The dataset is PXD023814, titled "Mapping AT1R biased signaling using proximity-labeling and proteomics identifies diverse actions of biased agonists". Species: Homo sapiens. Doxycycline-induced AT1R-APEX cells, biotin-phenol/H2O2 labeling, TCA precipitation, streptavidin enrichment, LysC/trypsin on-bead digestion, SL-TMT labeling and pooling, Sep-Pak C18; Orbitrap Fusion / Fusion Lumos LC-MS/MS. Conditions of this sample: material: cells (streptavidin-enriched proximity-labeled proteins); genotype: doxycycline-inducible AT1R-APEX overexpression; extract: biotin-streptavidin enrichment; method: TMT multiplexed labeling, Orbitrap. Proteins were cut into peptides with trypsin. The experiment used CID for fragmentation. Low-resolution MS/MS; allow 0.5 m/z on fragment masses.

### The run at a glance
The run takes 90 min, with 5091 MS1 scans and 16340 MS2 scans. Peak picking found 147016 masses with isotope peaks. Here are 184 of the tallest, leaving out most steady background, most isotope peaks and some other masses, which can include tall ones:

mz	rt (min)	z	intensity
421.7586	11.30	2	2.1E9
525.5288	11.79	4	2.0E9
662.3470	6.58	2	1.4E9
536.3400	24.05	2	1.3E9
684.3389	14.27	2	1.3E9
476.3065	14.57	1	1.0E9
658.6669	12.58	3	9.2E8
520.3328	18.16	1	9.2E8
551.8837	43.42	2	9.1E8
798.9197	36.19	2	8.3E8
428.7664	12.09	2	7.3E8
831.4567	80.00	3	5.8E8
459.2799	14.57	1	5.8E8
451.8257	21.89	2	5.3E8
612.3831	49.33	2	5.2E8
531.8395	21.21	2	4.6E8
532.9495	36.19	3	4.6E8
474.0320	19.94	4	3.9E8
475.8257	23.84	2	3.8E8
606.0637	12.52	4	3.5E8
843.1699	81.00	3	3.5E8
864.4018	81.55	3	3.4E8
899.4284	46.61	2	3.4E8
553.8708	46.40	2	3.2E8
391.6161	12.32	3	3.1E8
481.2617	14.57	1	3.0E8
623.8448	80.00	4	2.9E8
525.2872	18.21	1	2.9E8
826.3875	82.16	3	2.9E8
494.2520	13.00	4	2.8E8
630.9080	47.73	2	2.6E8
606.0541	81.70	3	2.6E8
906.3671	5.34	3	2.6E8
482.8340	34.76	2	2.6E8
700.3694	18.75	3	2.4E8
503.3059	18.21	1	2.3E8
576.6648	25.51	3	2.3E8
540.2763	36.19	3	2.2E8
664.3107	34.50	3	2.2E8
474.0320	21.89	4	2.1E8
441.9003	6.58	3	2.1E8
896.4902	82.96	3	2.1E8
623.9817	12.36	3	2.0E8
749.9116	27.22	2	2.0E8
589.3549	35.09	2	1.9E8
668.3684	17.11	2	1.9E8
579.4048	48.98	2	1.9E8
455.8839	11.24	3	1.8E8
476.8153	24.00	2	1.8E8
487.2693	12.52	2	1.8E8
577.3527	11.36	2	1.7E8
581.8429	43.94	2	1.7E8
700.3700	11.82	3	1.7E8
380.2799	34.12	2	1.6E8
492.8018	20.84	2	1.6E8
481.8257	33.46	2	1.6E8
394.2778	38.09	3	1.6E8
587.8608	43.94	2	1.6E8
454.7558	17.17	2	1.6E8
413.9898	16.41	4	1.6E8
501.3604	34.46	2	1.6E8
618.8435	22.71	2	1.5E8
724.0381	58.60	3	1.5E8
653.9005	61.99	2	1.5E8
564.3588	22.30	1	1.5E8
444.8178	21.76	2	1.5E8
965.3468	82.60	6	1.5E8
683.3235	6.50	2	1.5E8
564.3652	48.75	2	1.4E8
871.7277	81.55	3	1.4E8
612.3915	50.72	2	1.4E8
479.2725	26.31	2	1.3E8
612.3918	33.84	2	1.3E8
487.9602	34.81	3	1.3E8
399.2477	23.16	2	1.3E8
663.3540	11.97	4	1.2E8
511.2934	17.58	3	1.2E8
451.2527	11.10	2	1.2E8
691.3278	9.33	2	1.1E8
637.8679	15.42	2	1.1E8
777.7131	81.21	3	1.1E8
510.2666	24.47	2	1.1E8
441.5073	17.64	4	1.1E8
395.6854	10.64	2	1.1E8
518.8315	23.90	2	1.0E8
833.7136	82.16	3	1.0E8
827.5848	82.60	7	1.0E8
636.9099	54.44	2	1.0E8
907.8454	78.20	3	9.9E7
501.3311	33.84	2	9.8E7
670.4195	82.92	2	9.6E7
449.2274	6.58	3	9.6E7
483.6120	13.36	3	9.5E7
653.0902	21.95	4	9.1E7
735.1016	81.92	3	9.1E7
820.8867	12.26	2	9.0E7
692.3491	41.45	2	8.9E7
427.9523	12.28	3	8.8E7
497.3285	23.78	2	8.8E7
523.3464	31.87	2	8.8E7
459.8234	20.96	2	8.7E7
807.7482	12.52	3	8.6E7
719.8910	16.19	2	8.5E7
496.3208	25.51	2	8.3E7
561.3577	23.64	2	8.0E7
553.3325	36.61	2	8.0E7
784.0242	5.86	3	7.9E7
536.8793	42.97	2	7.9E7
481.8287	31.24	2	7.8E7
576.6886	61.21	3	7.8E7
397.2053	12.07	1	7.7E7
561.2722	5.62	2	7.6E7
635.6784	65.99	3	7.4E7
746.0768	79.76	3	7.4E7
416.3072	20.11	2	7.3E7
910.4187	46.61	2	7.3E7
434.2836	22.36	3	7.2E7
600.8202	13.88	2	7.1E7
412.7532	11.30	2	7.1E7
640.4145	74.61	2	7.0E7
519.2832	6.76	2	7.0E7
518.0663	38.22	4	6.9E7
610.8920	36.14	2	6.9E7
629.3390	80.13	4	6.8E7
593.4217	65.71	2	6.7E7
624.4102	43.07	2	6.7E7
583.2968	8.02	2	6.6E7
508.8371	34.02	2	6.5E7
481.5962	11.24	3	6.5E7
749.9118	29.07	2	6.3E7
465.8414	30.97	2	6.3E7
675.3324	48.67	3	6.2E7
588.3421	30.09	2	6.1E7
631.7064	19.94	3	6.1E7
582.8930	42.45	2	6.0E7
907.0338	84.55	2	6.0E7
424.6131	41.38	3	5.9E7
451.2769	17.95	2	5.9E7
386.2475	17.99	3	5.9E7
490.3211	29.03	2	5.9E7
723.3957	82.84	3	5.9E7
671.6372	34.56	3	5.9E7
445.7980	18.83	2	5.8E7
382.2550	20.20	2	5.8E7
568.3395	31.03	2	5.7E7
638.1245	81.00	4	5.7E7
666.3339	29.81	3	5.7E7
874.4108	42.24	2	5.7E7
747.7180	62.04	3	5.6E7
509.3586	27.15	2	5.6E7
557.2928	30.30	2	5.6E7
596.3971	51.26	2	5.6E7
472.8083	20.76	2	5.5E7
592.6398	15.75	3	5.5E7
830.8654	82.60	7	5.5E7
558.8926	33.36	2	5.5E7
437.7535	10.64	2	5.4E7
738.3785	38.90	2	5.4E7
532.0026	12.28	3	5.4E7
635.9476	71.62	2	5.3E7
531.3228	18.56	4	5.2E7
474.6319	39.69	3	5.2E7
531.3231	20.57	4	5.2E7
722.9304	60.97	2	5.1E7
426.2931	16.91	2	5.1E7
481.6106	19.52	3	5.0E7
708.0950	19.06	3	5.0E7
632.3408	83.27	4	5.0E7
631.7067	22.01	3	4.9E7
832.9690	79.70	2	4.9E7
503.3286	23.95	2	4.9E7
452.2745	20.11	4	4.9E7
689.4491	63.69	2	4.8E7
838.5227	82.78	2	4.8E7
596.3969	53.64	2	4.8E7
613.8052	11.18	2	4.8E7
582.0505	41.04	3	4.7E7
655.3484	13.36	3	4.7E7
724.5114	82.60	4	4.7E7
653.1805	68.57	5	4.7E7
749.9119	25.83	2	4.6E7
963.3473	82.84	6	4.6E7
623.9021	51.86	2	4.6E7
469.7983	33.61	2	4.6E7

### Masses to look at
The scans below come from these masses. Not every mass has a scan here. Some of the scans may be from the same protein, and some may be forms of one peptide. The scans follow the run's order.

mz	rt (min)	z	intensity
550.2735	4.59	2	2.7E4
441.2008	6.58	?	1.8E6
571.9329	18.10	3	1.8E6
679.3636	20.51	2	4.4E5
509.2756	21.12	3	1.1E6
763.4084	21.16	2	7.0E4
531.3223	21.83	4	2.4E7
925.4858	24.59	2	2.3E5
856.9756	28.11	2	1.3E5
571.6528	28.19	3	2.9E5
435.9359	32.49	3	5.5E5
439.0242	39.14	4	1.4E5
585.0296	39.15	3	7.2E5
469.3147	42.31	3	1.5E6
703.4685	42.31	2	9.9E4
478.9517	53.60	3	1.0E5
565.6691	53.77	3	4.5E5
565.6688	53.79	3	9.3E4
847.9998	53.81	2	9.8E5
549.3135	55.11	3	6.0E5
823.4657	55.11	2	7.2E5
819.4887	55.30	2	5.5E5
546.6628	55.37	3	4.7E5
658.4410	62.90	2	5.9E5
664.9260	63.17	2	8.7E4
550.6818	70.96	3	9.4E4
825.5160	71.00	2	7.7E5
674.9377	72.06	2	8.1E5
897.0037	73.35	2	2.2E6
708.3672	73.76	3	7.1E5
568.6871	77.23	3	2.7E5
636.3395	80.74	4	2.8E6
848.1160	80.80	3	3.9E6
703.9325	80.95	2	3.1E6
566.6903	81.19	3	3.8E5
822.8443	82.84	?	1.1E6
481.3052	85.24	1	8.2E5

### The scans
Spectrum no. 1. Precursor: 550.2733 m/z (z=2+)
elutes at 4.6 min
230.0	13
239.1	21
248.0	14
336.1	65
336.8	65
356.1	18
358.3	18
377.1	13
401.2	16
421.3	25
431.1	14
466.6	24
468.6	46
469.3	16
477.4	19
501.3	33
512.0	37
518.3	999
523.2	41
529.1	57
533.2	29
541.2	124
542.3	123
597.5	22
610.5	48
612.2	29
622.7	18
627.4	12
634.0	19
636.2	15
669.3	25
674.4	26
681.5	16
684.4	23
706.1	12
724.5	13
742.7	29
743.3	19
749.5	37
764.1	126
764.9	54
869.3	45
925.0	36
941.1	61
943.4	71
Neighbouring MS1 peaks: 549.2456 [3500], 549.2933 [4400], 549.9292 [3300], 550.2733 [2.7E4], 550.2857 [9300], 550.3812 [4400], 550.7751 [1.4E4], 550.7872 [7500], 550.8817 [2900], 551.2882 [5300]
Peptide call: no peptide assigned

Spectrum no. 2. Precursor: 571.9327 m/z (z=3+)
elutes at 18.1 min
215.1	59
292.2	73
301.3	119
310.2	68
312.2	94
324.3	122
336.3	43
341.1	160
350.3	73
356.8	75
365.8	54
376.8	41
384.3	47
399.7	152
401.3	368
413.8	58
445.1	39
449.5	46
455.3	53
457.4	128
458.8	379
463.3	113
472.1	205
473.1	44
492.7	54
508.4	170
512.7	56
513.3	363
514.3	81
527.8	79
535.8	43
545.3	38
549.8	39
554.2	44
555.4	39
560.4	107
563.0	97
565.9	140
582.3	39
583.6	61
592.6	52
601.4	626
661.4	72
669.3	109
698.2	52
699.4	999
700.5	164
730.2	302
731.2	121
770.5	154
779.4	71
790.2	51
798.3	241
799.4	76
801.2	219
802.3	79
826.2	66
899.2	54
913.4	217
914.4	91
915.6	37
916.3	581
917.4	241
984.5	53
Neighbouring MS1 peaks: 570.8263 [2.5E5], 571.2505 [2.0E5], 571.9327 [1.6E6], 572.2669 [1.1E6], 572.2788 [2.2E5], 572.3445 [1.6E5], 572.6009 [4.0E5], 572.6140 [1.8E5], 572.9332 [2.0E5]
Peptide call: [+229.1629]-APDWVDAEEC[+57.0215]HR, 0.99
From: Hepatocyte growth factor-regulated tyrosine kinase substrate (HGS, O14964)
Ions assigned: {"b1 or y4²⁺": 301.3, "y2": 312.2, "b5²⁺": 399.7, "y6²⁺": 401.3, "b6²⁺": 457.4, "y7²⁺": 458.8, "y3": 472.1, "y3 isotope": 473.1, "b7²⁺": 492.7, "y8²⁺": 508.4, "b3": 513.3, "b3 isotope": 514.3, "precursor-H2O³⁺": 565.9, "y9²⁺ or y4": 601.4, "b4": 699.4, "b4 isotope": 700.5, "y5": 730.2, "y5 isotope": 731.2, "b11²⁺": 770.5, "b5": 798.3, "b5 isotope": 799.4, "y6": 801.2, "y6 isotope": 802.3, "b6": 913.4, "b6 isotope": 914.4, "y7": 916.3, "y7 isotope": 917.4, "b7": 984.5}

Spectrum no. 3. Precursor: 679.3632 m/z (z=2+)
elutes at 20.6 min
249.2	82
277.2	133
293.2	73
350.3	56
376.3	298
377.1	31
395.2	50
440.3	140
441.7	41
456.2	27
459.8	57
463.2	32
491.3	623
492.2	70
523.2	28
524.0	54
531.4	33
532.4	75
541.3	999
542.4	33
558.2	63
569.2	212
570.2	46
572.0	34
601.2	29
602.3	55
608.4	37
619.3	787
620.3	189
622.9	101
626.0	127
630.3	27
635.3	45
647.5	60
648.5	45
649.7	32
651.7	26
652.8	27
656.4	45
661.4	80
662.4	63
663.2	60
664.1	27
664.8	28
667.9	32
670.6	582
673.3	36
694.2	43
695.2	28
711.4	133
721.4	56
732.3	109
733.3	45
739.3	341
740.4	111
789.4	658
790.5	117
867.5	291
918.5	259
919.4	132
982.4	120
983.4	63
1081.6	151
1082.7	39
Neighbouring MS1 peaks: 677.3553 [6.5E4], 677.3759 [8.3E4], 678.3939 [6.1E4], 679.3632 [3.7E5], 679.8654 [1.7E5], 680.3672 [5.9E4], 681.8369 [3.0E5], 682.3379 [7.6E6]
Peptide call: LYYEGLQDK[+229.1629], 0.99
From: Hepatocyte growth factor-regulated tyrosine kinase substrate (HGS, O14964)
Ions assigned: {"a2": 249.2, "b2": 277.2, "y1": 376.3, "y1 isotope": 377.1, "b3": 440.3, "y6²⁺": 459.8, "y2": 491.3, "y2 isotope": 492.2, "y7²⁺": 541.3, "b4": 569.2, "b4 isotope": 570.2, "y3-H2O": 601.2, "y3-NH3": 602.3, "y3": 619.3, "y3 isotope": 620.3, "y8²⁺": 622.9, "b5": 626.0, "precursor-H2O²⁺": 670.6, "b6-H2O": 721.4, "y4": 732.3, "y4 isotope": 733.3, "b6": 739.3, "b6 isotope": 740.4, "y5": 789.4, "y5 isotope": 790.5, "b7": 867.5, "y6": 918.5, "y6 isotope": 919.4, "b8": 982.4, "b8 isotope": 983.4, "y7": 1081.6, "y7 isotope": 1082.7}

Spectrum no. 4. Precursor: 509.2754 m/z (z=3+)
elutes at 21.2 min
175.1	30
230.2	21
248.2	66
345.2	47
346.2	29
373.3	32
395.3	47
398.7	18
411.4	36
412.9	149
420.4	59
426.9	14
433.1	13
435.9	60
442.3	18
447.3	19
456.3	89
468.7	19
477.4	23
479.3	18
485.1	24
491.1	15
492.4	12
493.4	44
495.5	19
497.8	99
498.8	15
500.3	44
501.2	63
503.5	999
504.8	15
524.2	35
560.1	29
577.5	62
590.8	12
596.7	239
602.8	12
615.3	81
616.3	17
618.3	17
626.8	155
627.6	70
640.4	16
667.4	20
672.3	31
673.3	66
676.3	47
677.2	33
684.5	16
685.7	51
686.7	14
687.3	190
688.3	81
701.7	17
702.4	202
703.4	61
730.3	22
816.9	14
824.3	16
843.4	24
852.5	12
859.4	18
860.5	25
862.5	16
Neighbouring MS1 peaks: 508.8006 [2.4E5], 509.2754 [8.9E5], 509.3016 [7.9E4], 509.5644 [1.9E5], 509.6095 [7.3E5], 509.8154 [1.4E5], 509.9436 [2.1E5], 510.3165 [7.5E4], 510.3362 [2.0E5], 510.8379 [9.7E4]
Peptide call: [+229.1629]-FFYHSNQVVR, 0.99
From: Acetyl-CoA carboxylase 1 (ACACA, Q13085)
Ions assigned: {"y1": 175.1, "y3": 373.3, "b4²⁺": 412.9, "y7²⁺": 420.4, "b5²⁺": 456.3, "y4": 501.2, "precursor-H2O³⁺": 503.5, "b2": 524.2, "b7²⁺": 577.5, "y5": 615.3, "y5 isotope": 616.3, "b8²⁺": 626.8, "b9²⁺": 676.3, "b3": 687.3, "b3 isotope": 688.3, "y6": 702.4, "y6 isotope": 703.4}

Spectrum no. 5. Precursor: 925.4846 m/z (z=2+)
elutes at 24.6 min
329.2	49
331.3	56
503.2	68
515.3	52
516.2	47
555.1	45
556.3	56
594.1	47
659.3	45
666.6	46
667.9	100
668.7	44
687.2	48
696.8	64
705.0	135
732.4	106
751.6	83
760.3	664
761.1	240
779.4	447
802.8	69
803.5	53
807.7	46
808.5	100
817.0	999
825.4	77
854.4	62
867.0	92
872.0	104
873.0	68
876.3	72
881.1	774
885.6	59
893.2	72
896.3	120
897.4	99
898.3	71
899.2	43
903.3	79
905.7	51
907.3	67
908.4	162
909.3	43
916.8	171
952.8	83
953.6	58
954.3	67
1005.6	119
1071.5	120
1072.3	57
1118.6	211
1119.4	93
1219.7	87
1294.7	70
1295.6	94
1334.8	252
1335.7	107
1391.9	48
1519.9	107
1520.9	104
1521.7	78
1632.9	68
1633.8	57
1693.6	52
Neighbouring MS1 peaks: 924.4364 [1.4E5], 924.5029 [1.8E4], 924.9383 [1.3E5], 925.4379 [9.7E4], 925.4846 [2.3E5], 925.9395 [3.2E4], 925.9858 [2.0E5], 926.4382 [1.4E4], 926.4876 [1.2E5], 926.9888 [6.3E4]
Peptide call: [+229.1629]-IHNANPELTDGQIQA, 0.99
From: Acetyl-CoA carboxylase 1 (ACACA, Q13085)
Ions assigned: {"y3": 331.3, "b10²⁺": 667.9, "y7": 732.4, "a5 or b12-H2O²⁺": 751.6, "b12²⁺": 760.3, "b5": 779.4, "b13²⁺": 817.0, "b6": 876.3, "b14²⁺": 881.1, "precursor-H2O²⁺": 916.8, "b7": 1005.6, "y10": 1071.5, "y10 isotope": 1072.3, "b8": 1118.6, "b8 isotope": 1119.4, "b9": 1219.7, "b10": 1334.8, "b10 isotope": 1335.7, "b11": 1391.9, "b12": 1519.9, "b12 isotope": 1520.9, "b13": 1632.9, "b13 isotope": 1633.8}

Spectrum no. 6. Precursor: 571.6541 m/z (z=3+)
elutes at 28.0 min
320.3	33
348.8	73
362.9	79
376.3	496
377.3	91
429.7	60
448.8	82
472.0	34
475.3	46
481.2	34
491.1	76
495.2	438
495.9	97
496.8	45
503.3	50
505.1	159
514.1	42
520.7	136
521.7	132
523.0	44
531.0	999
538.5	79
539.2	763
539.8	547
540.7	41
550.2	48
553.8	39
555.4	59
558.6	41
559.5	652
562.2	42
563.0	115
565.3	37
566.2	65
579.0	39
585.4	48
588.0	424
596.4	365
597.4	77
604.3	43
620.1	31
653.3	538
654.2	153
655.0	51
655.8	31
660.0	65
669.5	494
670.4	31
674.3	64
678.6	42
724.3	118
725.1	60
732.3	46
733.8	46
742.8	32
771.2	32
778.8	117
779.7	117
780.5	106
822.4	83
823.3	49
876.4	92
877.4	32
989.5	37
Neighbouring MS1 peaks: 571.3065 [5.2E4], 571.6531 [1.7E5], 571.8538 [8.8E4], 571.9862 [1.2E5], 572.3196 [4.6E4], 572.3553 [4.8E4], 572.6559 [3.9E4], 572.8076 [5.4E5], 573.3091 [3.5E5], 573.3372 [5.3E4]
Peptide call: [+229.1629]-C[+57.0215]LTQSGIAGGYK[+229.1629], 0.99
From: Sorcin (SRI, P30626)
Ions assigned: {"y1": 376.3, "y1 isotope": 377.3, "b7²⁺": 495.2, "b2": 503.3, "b8²⁺": 531.0, "y2": 539.2, "y9²⁺": 555.4, "b9²⁺": 559.5, "b10²⁺": 588.0, "y3": 596.4, "y3 isotope": 597.4, "b3": 604.3, "y4": 653.3, "y4 isotope": 654.2, "b11²⁺": 669.5, "y5": 724.3, "y5 isotope": 725.1, "b4": 732.3, "b6": 876.4, "b6 isotope": 877.4, "b7": 989.5}

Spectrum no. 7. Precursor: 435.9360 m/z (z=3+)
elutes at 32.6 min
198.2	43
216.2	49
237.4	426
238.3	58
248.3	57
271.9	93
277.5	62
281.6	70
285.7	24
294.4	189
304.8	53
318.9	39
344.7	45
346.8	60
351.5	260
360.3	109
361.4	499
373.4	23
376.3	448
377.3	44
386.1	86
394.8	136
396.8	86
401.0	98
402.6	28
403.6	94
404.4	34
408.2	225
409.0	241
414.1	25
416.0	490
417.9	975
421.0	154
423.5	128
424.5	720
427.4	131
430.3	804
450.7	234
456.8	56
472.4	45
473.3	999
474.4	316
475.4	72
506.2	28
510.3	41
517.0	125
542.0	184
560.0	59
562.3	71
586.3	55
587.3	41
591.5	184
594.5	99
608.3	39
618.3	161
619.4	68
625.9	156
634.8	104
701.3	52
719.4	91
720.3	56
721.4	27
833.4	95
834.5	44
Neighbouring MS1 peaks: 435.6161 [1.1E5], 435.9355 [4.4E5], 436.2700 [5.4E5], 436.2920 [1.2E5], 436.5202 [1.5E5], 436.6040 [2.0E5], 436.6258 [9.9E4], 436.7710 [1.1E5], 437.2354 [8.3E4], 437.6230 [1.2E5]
Peptide call: [+229.1629]-MILDEVK[+229.1629], 0.70; [+229.1629]-LFGATNPK[+229.1629], 0.05; something unlisted, 0.25
More than one peptide fits the precursor and some of the fragments.
From: Dystrophin (DMD, P11532), if the peptide is right
Ions assigned, assuming the first: {"y4²⁺": 360.3, "b1": 361.4, "y1": 376.3, "y1 isotope": 377.3, "b5²⁺": 416.0, "precursor-H2O³⁺": 430.3, "y6²⁺": 473.3, "y4": 719.4, "y4 isotope": 720.3}

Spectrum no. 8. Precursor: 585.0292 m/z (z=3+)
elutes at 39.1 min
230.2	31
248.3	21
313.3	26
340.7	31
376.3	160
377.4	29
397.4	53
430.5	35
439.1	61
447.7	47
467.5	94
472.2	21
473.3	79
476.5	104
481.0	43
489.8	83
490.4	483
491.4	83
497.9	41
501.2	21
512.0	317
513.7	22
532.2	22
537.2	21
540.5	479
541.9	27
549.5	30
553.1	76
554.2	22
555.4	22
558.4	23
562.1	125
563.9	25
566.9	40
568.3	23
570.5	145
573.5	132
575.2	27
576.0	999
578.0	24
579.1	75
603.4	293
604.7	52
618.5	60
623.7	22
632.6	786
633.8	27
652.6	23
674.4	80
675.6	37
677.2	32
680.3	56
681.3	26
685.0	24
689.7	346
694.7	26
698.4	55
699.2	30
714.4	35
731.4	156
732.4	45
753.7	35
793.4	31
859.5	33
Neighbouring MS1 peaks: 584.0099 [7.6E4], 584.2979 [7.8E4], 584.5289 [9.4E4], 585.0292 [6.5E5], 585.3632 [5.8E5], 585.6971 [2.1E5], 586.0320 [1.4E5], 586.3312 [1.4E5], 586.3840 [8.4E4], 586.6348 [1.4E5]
Peptide call: [+229.1629]-SHLILTGAGALNK[+229.1629], 0.99
From: Acetyl-CoA carboxylase 1 (ACACA, Q13085)
Ions assigned: {"y1": 376.3, "y1 isotope": 377.4, "b7-H2O²⁺": 467.5, "b7²⁺": 476.5, "y2": 490.4, "y2 isotope": 491.4, "b8²⁺": 512.0, "b9²⁺": 540.5, "b10²⁺": 576.0, "y3": 603.4, "b11²⁺": 632.6, "y4": 674.4, "y4 isotope": 675.6, "b12²⁺": 689.7, "y5-NH3": 714.4, "y5": 731.4, "y5 isotope": 732.4, "y7": 859.5}

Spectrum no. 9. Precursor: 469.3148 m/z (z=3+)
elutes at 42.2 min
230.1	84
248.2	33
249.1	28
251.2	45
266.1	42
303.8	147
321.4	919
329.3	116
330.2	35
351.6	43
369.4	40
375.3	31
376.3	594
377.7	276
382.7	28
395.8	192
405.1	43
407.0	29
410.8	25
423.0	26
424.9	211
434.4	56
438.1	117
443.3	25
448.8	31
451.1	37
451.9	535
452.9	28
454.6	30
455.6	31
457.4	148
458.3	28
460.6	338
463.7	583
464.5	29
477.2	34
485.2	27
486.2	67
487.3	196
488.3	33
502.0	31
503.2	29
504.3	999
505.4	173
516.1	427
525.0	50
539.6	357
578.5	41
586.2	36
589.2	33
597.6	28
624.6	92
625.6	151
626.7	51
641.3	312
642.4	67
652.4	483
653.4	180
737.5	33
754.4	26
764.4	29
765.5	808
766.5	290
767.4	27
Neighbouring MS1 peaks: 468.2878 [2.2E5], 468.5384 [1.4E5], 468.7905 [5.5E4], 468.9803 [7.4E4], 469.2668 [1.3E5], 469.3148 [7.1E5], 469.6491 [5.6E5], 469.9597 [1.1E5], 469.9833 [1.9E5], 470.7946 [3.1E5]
Peptide call: [+229.1629]-VPLLLHQK[+229.1629], 0.99
From: Transcription termination factor 2 (TTF2, Q9UNY4)
Ions assigned: {"y3²⁺": 321.4, "b1": 329.3, "y1": 376.3, "y4²⁺": 377.7, "y5²⁺": 434.4, "b6²⁺": 451.9, "precursor-H2O³⁺": 463.7, "y2-NH3": 487.3, "y2-NH3 isotope": 488.3, "y2": 504.3, "y2 isotope": 505.4, "b7²⁺": 516.1, "y7²⁺": 539.6, "y3": 641.3, "y3 isotope": 642.4, "b4": 652.4, "b4 isotope": 653.4, "y4": 754.4, "b5": 765.5, "b5 isotope": 766.5}

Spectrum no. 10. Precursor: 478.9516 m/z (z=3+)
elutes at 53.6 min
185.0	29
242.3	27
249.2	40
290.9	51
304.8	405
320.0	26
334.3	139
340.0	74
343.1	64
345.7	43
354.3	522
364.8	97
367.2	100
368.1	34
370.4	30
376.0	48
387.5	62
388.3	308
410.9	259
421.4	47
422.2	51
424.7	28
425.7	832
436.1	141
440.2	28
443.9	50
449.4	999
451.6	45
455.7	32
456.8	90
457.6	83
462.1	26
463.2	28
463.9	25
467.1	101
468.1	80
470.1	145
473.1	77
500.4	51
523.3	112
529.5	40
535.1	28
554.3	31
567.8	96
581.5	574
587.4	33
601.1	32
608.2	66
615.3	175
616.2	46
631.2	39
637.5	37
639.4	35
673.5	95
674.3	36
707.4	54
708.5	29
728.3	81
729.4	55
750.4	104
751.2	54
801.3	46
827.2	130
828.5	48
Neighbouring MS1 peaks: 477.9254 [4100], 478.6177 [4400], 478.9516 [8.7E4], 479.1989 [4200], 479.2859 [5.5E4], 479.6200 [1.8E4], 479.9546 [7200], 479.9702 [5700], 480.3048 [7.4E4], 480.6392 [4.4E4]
Peptide call: [+229.1629]-HLQVIFGHLAA, 0.99
From: Ubiquitin carboxyl-terminal hydrolase 9X (USP9X, Q93008) (or a close relative)
Ions assigned: {"b3²⁺": 304.8, "b4²⁺": 354.3, "y7²⁺": 364.8, "b1": 367.2, "b1 isotope": 368.1, "b5²⁺ or y4": 410.9, "b9³⁺": 425.7, "b10³⁺": 449.4, "b2-H2O": 462.1, "b8²⁺": 581.5, "b3": 608.2, "y6": 615.3, "y6 isotope": 616.2, "b10²⁺": 673.5, "b4": 707.4, "b4 isotope": 708.5, "y7": 728.3, "y8": 827.2}

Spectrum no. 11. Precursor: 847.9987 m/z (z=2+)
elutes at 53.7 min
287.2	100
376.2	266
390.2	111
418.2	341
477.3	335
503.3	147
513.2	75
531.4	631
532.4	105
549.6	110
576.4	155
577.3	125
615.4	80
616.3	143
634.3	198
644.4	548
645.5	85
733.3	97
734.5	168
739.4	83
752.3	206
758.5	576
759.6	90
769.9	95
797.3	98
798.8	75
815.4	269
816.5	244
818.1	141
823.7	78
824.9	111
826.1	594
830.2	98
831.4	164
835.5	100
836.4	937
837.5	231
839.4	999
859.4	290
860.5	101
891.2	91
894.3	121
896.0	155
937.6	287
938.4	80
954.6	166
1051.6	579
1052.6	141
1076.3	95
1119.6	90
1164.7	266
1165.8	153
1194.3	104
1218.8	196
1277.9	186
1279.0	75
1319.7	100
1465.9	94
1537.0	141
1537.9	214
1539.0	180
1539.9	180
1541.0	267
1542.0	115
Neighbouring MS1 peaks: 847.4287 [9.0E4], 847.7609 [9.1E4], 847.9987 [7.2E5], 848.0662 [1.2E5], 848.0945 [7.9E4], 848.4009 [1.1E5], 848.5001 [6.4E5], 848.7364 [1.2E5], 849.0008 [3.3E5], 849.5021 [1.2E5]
Peptide call: [+229.1629]-GMLINTPYVTK[+229.1629], 0.99
From: Acetyl-CoA carboxylase 1 (ACACA, Q13085) (or a close relative)
Ions assigned: {"b1": 287.2, "y1": 376.2, "a2": 390.2, "b2": 418.2, "y2": 477.3, "a3": 503.3, "b3-H2O": 513.2, "b3": 531.4, "b3 isotope": 532.4, "y3": 576.4, "b4": 644.4, "b4 isotope": 645.5, "y4": 739.4, "b5": 758.5, "b5 isotope": 759.6, "y5": 836.4, "y5 isotope": 837.5, "precursor-H2O²⁺": 839.4, "b6": 859.4, "b6 isotope": 860.5, "y6": 937.6, "y6 isotope": 938.4, "y7": 1051.6, "y7 isotope": 1052.6, "b8": 1119.6, "y8": 1164.7, "y8 isotope": 1165.8, "b9": 1218.8, "y9": 1277.9, "y9 isotope": 1279.0, "b10": 1319.7}

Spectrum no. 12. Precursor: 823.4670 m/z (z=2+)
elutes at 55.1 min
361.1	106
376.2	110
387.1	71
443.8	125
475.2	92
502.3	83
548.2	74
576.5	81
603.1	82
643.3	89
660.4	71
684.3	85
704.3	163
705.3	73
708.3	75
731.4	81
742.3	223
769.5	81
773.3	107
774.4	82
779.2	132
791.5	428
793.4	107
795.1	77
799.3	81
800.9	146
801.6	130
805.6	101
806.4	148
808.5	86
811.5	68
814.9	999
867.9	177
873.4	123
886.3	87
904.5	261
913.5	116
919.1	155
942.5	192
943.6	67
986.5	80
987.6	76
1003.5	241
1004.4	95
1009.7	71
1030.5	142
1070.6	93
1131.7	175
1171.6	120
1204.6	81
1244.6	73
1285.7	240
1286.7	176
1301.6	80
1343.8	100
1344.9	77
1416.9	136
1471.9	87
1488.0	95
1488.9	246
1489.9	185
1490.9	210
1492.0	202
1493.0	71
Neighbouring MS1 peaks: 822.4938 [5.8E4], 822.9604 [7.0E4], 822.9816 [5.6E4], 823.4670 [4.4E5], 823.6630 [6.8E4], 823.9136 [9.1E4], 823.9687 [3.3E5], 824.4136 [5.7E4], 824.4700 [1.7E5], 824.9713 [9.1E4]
Peptide call: [+229.1629]-MNTQSIVQLVQR, 0.99
From: Acetyl-CoA carboxylase 1 (ACACA, Q13085)
Ions assigned: {"b1": 361.1, "b2": 475.2, "a3": 548.2, "y5": 643.3, "b4": 704.3, "b4 isotope": 705.3, "y6": 742.3, "b5-H2O": 773.3, "b5": 791.5, "precursor-H2O²⁺": 814.9, "b6-H2O": 886.3, "b6": 904.5, "y8": 942.5, "y8 isotope": 943.6, "b7-NH3": 986.5, "b7": 1003.5, "b7 isotope": 1004.4, "y9": 1070.6, "b8": 1131.7, "y10": 1171.6, "b9": 1244.6, "y11": 1285.7, "y11 isotope": 1286.7, "b11": 1471.9}

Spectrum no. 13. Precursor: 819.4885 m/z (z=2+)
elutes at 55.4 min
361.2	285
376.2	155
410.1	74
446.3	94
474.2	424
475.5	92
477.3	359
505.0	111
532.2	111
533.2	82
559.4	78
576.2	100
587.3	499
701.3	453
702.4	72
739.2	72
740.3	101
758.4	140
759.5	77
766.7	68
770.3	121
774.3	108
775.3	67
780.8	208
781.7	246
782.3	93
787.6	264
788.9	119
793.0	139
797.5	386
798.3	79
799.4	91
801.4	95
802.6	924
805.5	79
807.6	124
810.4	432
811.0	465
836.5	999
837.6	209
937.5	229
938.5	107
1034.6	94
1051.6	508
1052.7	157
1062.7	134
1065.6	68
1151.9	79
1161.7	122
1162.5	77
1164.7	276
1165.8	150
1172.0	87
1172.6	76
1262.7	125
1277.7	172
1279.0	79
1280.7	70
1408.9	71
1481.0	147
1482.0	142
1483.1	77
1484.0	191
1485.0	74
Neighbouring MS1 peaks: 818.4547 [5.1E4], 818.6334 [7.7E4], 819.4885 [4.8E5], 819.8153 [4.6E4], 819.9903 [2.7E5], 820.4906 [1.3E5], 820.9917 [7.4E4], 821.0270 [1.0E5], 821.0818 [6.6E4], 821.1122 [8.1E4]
Relative to scan 11, the neutral mass is about 57.02 Da lighter. Recurring here: scan 11's y1, y2, y3, y5, y6, y7, y8 and y9. Shifted by that mass: scan 11's b2 to 361.2 (b1 here), b3 to 474.2 (b2 here), b4 to 587.3 (b3 here), b5 to 701.3 (b4 here), b6 to 802.6 (b5 here).
Peptide call: [+229.1629]-MLINTPYVTK[+229.1629], 0.99
From: Acetyl-CoA carboxylase 1 (ACACA, Q13085) (or a close relative)
Ions assigned: {"b1": 361.2, "y1": 376.2, "a2": 446.3, "b2": 474.2, "y2": 477.3, "y3": 576.2, "b3": 587.3, "b4": 701.3, "b4 isotope": 702.4, "b5": 802.6, "precursor-H2O²⁺": 810.4, "y5": 836.5, "y5 isotope": 837.6, "y6": 937.5, "y6 isotope": 938.5, "y7-NH3 or a7": 1034.6, "y7": 1051.6, "y7 isotope": 1052.7, "b8": 1161.7, "b8 isotope": 1162.5, "y8": 1164.7, "y8 isotope": 1165.8, "b9": 1262.7, "y9": 1277.7}

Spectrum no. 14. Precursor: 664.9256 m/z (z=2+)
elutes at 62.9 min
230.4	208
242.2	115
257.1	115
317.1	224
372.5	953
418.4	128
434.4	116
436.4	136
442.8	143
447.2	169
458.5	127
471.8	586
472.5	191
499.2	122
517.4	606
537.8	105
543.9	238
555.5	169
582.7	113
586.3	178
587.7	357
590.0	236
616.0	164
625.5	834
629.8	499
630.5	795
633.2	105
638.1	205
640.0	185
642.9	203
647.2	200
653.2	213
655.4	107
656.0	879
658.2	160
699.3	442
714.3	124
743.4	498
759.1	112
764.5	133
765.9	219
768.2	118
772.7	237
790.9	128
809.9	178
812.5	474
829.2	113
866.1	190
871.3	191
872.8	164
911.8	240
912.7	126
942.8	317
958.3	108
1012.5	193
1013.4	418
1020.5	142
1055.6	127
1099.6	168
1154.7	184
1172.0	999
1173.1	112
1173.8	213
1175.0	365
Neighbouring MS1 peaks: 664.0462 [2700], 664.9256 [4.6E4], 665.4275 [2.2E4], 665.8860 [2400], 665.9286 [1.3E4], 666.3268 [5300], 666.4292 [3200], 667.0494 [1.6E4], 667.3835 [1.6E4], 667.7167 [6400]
Peptide call: [+229.1629]-STVILQALVR, 0.99
From: Abnormal spindle-like microcephaly-associated protein (ASPM, Q8IZT6)
Ions assigned: {"y2-NH3": 257.1, "b1": 317.1, "b2": 418.4, "y4": 458.5, "b3-H2O": 499.2, "b3": 517.4, "y5": 586.3, "b4": 630.5, "precursor-H2O²⁺": 656.0, "y6": 699.3, "b5": 743.4, "y7": 812.5, "y8": 911.8, "y8 isotope": 912.7, "b7": 942.8, "b8": 1055.6, "b9": 1154.7}

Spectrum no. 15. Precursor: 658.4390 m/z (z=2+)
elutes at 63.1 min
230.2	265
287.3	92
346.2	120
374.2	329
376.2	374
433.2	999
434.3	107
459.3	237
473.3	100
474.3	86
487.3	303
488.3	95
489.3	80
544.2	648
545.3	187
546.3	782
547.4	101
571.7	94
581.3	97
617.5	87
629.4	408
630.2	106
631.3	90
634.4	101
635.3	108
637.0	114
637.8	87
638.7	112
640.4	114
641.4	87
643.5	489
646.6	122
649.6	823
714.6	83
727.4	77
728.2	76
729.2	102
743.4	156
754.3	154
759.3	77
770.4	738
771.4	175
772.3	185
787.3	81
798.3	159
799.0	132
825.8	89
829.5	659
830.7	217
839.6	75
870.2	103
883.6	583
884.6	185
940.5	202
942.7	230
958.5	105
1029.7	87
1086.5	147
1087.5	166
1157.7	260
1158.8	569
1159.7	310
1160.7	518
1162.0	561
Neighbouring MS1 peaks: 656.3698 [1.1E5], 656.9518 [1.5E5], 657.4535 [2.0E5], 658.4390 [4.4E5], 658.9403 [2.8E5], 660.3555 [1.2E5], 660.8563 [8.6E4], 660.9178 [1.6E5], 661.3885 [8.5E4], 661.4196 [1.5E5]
Peptide call: [+229.1629]-GSIGLLLGK[+229.1629], 0.99
From: Angiomotin-like protein 1 (AMOTL1, Q8IY63)
Ions assigned: {"b1": 287.3, "a2": 346.2, "b2": 374.2, "y1": 376.2, "y2": 433.2, "y2 isotope": 434.3, "a3": 459.3, "b3": 487.3, "b3 isotope": 488.3, "b4": 544.2, "b4 isotope": 545.3, "y3": 546.3, "y3 isotope": 547.4, "precursor-H2O²⁺": 649.6, "b6": 770.4, "b6 isotope": 771.4, "y6": 829.5, "y6 isotope": 830.7, "b7": 883.6, "b7 isotope": 884.6, "b8": 940.5, "y7": 942.7, "y8": 1029.7}

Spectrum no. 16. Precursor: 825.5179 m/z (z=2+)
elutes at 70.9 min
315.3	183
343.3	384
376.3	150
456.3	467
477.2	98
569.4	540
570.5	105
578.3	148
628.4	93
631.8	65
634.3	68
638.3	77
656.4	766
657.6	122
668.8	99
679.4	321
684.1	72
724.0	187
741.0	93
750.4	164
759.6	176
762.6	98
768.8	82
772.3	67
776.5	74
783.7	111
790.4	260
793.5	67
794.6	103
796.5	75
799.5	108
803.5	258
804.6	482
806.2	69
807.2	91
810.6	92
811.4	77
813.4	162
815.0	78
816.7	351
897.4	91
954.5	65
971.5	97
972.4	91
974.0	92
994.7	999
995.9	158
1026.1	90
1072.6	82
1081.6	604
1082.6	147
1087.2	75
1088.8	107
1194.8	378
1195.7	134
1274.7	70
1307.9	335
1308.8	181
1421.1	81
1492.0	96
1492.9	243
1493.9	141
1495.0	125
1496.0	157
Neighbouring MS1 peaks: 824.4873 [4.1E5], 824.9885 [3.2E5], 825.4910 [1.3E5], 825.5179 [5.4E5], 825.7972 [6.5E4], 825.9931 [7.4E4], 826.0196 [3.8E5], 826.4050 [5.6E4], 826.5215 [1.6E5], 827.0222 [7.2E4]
Peptide call: [+229.1629]-IILSPFATTTK[+229.1629], 0.99
From: SH3 domain-binding protein 4 (SH3BP4, Q9P0V3)
Ions assigned: {"a1": 315.3, "b1": 343.3, "y1": 376.3, "b2": 456.3, "y2": 477.2, "b3": 569.4, "b3 isotope": 570.5, "y3": 578.3, "a4": 628.4, "b4-H2O": 638.3, "b4": 656.4, "b4 isotope": 657.6, "y4": 679.4, "y5": 750.4, "precursor-H2O²⁺": 816.7, "y6": 897.4, "b7": 971.5, "y7": 994.7, "b8": 1072.6, "y8": 1081.6, "y8 isotope": 1082.6, "y9": 1194.8, "y9 isotope": 1195.7, "b10": 1274.7, "y10": 1307.9, "y10 isotope": 1308.8}

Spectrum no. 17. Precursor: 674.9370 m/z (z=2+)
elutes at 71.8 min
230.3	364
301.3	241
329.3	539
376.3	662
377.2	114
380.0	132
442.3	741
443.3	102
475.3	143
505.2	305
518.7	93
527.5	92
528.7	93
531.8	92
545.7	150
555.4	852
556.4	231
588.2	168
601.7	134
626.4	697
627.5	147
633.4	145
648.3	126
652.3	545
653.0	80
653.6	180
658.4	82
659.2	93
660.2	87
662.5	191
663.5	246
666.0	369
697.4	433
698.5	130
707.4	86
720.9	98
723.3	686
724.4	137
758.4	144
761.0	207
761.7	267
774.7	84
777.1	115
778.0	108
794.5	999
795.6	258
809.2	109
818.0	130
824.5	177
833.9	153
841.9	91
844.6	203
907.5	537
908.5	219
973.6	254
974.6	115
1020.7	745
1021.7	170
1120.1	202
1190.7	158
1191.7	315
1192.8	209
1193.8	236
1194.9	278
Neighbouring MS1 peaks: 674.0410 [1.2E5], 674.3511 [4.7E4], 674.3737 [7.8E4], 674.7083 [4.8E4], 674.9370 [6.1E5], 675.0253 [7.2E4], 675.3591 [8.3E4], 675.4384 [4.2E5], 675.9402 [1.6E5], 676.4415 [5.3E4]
Peptide call: [+229.1629]-VLSPPHIK[+229.1629], 0.90
From: Ubiquitin-associated protein 1 (UBAP1, Q9NZ09)
Ions assigned: {"a1": 301.3, "b1": 329.3, "y1": 376.3, "y1 isotope": 377.2, "b2": 442.3, "b2 isotope": 443.3, "y3 or b4": 626.4, "precursor-H2O²⁺": 666.0, "y4": 723.3, "y4 isotope": 724.4, "y6": 907.5, "y6 isotope": 908.5, "b7": 973.6, "b7 isotope": 974.6, "y7": 1020.7, "y7 isotope": 1021.7}

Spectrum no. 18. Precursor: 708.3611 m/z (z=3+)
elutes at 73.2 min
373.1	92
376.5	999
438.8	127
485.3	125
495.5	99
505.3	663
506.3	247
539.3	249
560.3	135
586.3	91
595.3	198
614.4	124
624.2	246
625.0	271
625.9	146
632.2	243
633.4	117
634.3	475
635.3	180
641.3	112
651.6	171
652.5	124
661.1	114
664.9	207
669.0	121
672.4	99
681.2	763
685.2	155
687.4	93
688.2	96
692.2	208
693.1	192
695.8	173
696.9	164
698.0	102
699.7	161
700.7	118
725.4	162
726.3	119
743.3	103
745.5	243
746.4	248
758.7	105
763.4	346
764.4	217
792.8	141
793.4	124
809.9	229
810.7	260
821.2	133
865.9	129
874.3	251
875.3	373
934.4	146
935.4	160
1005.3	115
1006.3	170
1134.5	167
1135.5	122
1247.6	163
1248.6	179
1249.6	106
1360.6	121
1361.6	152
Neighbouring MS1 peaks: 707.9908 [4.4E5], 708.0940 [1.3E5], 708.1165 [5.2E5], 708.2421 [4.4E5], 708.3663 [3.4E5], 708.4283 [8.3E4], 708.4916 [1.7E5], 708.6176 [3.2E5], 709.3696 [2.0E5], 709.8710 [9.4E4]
Peptide call: FEETGQELAELLEEEK[+229.1629], 0.99
From: ADP-ribosylation factor-like protein 3 (ARL3, P36405)
Ions assigned: {"y5²⁺": 438.8, "y6²⁺": 495.5, "y2": 505.3, "y2 isotope": 506.3, "y8²⁺": 595.3, "b11²⁺": 624.2, "y3": 634.3, "y3 isotope": 635.3, "b12²⁺": 681.2, "b6": 692.2, "b13²⁺": 745.5, "y4-NH3": 746.4, "y4": 763.4, "y4 isotope": 764.4, "b14²⁺": 809.9, "b7": 821.2, "b15²⁺": 874.3, "b8": 934.4, "b9": 1005.3, "b10": 1134.5, "b10 isotope": 1135.5, "b11": 1247.6, "b12": 1360.6}

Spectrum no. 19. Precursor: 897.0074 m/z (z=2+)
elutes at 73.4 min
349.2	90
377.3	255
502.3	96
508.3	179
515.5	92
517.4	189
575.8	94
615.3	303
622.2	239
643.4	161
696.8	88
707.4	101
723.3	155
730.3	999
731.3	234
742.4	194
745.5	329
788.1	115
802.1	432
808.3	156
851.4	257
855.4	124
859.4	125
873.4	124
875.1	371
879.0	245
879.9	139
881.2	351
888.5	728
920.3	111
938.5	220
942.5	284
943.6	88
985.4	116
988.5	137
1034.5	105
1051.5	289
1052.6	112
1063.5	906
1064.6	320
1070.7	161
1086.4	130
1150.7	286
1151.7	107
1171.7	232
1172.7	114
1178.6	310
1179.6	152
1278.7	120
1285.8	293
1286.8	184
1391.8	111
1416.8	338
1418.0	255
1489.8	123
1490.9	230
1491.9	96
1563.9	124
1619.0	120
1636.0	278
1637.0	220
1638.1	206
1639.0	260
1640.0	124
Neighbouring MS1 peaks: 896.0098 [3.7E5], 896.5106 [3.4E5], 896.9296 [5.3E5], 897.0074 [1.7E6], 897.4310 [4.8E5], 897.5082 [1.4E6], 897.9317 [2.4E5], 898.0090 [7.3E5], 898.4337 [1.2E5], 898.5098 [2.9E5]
Relative to scan 12, this peptide measures about 147.08 Da heavier. The peaks in common include scan 12's y5, y6, y8, y9, y10 and y11. Shifted by that mass: that scan's b1 to 508.3 (b2 here), b2 to 622.2 (b3 here), b4 to 851.4 (b5 here), b5 to 938.5 (b6 here), b6 to 1051.5 (b7 here).
Peptide call: [+229.1629]-FMNTQSIVQLVQR, 0.90
From: Acetyl-CoA carboxylase 1 (ACACA, Q13085)
Ions assigned: {"a1": 349.2, "b1": 377.3, "b2": 508.3, "y4": 515.5, "b3": 622.2, "y5": 643.4, "b4": 723.3, "y6": 742.4, "b5": 851.4, "y7": 855.4, "precursor-H2O²⁺": 888.5, "b6-H2O": 920.3, "b6": 938.5, "y8": 942.5, "y8 isotope": 943.6, "b7-NH3": 1034.5, "b7": 1051.5, "b7 isotope": 1052.6, "y9": 1070.7, "b8": 1150.7, "b8 isotope": 1151.7, "y10": 1171.7, "y10 isotope": 1172.7, "b9": 1278.7, "y11": 1285.8, "y11 isotope": 1286.8, "b10": 1391.8, "y12": 1416.8, "y12 isotope": 1418.0, "b11": 1490.9, "b11 isotope": 1491.9, "b12": 1619.0}

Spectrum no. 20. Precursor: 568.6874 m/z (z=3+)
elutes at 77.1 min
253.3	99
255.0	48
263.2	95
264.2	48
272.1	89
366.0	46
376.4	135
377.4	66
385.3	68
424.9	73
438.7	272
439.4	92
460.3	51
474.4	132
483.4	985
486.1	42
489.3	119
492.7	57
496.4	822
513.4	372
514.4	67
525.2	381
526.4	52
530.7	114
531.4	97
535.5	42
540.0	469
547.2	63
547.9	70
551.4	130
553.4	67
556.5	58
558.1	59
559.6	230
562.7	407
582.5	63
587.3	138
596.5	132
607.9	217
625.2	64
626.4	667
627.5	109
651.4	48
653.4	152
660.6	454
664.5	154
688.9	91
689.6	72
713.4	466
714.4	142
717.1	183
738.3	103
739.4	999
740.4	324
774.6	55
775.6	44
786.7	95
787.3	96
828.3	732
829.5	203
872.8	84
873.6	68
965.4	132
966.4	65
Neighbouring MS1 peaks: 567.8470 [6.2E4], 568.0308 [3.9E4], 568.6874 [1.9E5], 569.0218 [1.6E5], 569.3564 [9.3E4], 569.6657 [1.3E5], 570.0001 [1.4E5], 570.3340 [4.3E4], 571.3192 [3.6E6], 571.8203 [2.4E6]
Peptide call: [+229.1629]-LGLLLHDSIQIPR, 0.90
From: Dystrophin (DMD, P11532)
Ions assigned: {"y2-NH3": 255.0, "y2": 272.1, "y3": 385.3, "b6²⁺": 438.7, "y8-H2O²⁺": 474.4, "y8²⁺": 483.4, "b7²⁺": 496.4, "y4 or b3": 513.4, "b8-H2O²⁺ or y9-H2O²⁺": 530.7, "y9²⁺ or b8²⁺": 540.0, "precursor-H2O³⁺": 562.7, "b9-H2O²⁺ or y10-H2O²⁺": 587.3, "y10²⁺ or b9²⁺": 596.5, "y5 or b4": 626.4, "b10²⁺": 660.6, "y6": 713.4, "y6 isotope": 714.4, "b11²⁺": 717.1, "b5": 739.4, "b5 isotope": 740.4, "y7": 828.3, "y7 isotope": 829.5, "y8": 965.4, "y8 isotope": 966.4}

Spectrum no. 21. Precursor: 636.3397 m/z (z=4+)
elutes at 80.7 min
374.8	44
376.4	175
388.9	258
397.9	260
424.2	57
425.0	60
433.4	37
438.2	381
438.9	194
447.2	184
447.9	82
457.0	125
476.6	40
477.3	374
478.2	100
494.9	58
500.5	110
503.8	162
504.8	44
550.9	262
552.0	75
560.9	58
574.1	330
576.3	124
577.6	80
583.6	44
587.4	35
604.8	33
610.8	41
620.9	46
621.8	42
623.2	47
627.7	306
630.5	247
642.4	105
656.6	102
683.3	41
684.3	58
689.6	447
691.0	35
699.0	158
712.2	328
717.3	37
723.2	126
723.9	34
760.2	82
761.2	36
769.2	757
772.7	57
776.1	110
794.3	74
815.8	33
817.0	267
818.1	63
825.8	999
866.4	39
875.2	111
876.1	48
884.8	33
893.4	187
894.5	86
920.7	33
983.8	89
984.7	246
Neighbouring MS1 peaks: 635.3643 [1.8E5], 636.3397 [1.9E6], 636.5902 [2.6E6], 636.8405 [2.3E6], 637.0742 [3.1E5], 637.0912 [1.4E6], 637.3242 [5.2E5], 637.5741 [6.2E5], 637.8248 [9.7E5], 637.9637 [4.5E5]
Peptide call: [+229.1629]-SDM[+15.9949]NTVLNYIFSHAQVTK[+229.1629], 0.99
From: Acetyl-CoA carboxylase 1 (ACACA, Q13085)
Ions assigned: {"y1": 376.4, "y6²⁺": 457.0, "y2": 477.3, "y2 isotope": 478.2, "y7²⁺": 500.5, "y12³⁺": 550.9, "y8²⁺": 574.1, "y3": 576.3, "y9²⁺": 630.5, "b9²⁺": 642.4, "b10²⁺": 699.0, "y10²⁺": 712.2, "y11²⁺": 769.2, "b5": 794.3, "y12²⁺": 825.8, "y13²⁺": 875.2, "b6": 893.4, "b6 isotope": 894.5}

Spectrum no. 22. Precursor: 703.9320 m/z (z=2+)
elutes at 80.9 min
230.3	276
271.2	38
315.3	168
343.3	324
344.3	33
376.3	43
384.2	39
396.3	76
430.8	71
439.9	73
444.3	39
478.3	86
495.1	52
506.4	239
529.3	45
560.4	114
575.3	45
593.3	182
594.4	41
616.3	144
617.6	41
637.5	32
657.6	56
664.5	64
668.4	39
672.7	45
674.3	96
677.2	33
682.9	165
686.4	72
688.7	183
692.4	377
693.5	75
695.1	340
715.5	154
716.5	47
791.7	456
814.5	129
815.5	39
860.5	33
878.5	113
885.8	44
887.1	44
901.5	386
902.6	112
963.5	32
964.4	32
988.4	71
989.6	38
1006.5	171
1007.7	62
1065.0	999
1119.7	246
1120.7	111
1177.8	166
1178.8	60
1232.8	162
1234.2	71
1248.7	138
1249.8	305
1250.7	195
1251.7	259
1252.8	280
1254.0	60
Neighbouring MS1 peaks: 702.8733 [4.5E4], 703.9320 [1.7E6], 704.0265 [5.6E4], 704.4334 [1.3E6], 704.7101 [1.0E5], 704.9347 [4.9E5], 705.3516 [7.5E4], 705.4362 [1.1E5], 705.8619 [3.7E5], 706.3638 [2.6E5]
Peptide call: [+229.1629]-LYSVVSQLIR, 0.99
From: Ubiquitin carboxyl-terminal hydrolase 9X (USP9X, Q93008) (or a close relative)
Ions assigned: {"y2-NH3": 271.2, "a1": 315.3, "b1": 343.3, "y3-NH3": 384.2, "a2": 478.3, "b2": 506.4, "y4": 529.3, "b3-H2O": 575.3, "b3": 593.3, "b3 isotope": 594.4, "y5": 616.3, "a4": 664.5, "b4": 692.4, "b4 isotope": 693.5, "precursor-H2O²⁺": 695.1, "y6": 715.5, "y6 isotope": 716.5, "y7": 814.5, "y7 isotope": 815.5, "b6-H2O": 860.5, "b6": 878.5, "y8": 901.5, "y8 isotope": 902.6, "b7": 1006.5, "b7 isotope": 1007.7, "b8": 1119.7, "b8 isotope": 1120.7, "b9": 1232.8}

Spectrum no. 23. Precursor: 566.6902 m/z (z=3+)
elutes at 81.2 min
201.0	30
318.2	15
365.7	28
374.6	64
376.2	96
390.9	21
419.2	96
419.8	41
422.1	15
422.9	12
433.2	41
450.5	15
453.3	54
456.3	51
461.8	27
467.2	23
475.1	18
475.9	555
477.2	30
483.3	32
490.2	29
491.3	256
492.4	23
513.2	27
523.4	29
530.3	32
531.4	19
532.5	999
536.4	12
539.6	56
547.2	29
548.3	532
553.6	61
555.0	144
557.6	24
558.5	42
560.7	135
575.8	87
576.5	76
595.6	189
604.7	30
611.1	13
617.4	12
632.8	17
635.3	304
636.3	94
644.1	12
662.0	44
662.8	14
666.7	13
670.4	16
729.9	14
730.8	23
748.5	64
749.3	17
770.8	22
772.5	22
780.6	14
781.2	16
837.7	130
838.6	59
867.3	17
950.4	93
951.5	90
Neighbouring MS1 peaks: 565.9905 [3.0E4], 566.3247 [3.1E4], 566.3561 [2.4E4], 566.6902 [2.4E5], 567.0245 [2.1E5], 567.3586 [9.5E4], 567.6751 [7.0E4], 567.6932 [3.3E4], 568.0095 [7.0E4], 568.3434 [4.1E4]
Peptide call: [+229.1629]-LLPINGLLSGDK[+229.1629], 0.99
From: Epidermal growth factor receptor substrate 15-like 1 (EPS15L1, Q9UBC2)
Ions assigned: {"y1": 376.2, "b6²⁺": 419.2, "b2": 456.3, "b7²⁺": 475.9, "y2": 491.3, "y2 isotope": 492.4, "y3-H2O": 530.3, "b8²⁺": 532.5, "y3": 548.3, "precursor-H2O³⁺": 560.7, "b9²⁺": 575.8, "b10-H2O²⁺": 595.6, "y4": 635.3, "y4 isotope": 636.3, "b11²⁺": 662.0, "y5": 748.5, "y5 isotope": 749.3, "b6": 837.7, "b6 isotope": 838.6, "b7": 950.4}

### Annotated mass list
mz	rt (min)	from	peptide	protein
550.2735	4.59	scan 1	unassigned	-
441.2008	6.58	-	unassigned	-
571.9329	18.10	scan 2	[+229.1629]-APDWVDAEEC[+57.0215]HR	HGS
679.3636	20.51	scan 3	LYYEGLQDK[+229.1629]	HGS
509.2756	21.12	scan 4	[+229.1629]-FFYHSNQVVR	ACACA
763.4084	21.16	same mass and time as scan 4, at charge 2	[+229.1629]-FFYHSNQVVR	ACACA
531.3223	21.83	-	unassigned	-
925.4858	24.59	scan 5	[+229.1629]-IHNANPELTDGQIQA	ACACA
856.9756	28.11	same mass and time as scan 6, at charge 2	[+229.1629]-C[+57.0215]LTQSGIAGGYK[+229.1629]	SRI
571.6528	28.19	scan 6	[+229.1629]-C[+57.0215]LTQSGIAGGYK[+229.1629]	SRI
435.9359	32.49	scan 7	[+229.1629]-MILDEVK[+229.1629] (uncertain)	DMD, if the peptide is right
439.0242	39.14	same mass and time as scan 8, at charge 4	[+229.1629]-SHLILTGAGALNK[+229.1629]	ACACA
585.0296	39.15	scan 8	[+229.1629]-SHLILTGAGALNK[+229.1629]	ACACA
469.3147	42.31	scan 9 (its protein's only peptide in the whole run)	[+229.1629]-VPLLLHQK[+229.1629]	TTF2 (rests on one peptide)
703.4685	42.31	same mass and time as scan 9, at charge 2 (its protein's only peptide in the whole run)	[+229.1629]-VPLLLHQK[+229.1629]	TTF2 (rests on one peptide)
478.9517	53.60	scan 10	[+229.1629]-HLQVIFGHLAA	USP9X (or a close relative)
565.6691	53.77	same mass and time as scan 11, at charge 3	[+229.1629]-GMLINTPYVTK[+229.1629]	ACACA (or a close relative)
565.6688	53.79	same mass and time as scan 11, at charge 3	[+229.1629]-GMLINTPYVTK[+229.1629]	ACACA (or a close relative)
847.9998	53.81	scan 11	[+229.1629]-GMLINTPYVTK[+229.1629]	ACACA (or a close relative)
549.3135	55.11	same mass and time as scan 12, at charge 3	[+229.1629]-MNTQSIVQLVQR	ACACA
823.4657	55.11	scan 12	[+229.1629]-MNTQSIVQLVQR	ACACA
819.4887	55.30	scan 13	[+229.1629]-MLINTPYVTK[+229.1629]	ACACA (or a close relative)
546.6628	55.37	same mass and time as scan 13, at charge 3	[+229.1629]-MLINTPYVTK[+229.1629]	ACACA (or a close relative)
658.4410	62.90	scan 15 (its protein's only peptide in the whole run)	[+229.1629]-GSIGLLLGK[+229.1629]	AMOTL1 (rests on one peptide)
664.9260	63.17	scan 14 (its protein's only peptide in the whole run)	[+229.1629]-STVILQALVR	ASPM (rests on one peptide)
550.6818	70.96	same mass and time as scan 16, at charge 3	[+229.1629]-IILSPFATTTK[+229.1629]	SH3BP4
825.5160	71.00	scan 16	[+229.1629]-IILSPFATTTK[+229.1629]	SH3BP4
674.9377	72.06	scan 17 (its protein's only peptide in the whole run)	[+229.1629]-VLSPPHIK[+229.1629]	UBAP1 (rests on one peptide)
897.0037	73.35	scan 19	[+229.1629]-FMNTQSIVQLVQR	ACACA
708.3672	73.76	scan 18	FEETGQELAELLEEEK[+229.1629]	ARL3
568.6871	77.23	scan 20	[+229.1629]-LGLLLHDSIQIPR	DMD
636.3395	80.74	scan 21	[+229.1629]-SDM[+15.9949]NTVLNYIFSHAQVTK[+229.1629]	ACACA
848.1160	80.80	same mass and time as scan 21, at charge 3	[+229.1629]-SDM[+15.9949]NTVLNYIFSHAQVTK[+229.1629]	ACACA
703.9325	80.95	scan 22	[+229.1629]-LYSVVSQLIR	USP9X (or a close relative)
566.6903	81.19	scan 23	[+229.1629]-LLPINGLLSGDK[+229.1629]	EPS15L1
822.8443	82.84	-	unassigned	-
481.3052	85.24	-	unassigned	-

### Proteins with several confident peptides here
- Scans 2 and 3: 2 peptides of Hepatocyte growth factor-regulated tyrosine kinase substrate (HGS, O14964). These scans cover residues 157-168 and 465-473 of its 777 residues.
- Scans 4, 5, 8, 11, 12, 13, 19 and 21: 8 peptides of Acetyl-CoA carboxylase 1 (ACACA, Q13085). These scans cover residues 962-974, 1019-1036, 1137-1146, 1570-1580, 1844-1856 and 2232-2246 of its 2346 residues. 2 of the peptides could also come from a close relative.
- Scans 10 and 22: 2 peptides of Ubiquitin carboxyl-terminal hydrolase 9X (USP9X, Q93008). These scans cover residues 1646-1656 and 2228-2237 of its 2554 residues. Each could also come from a close relative.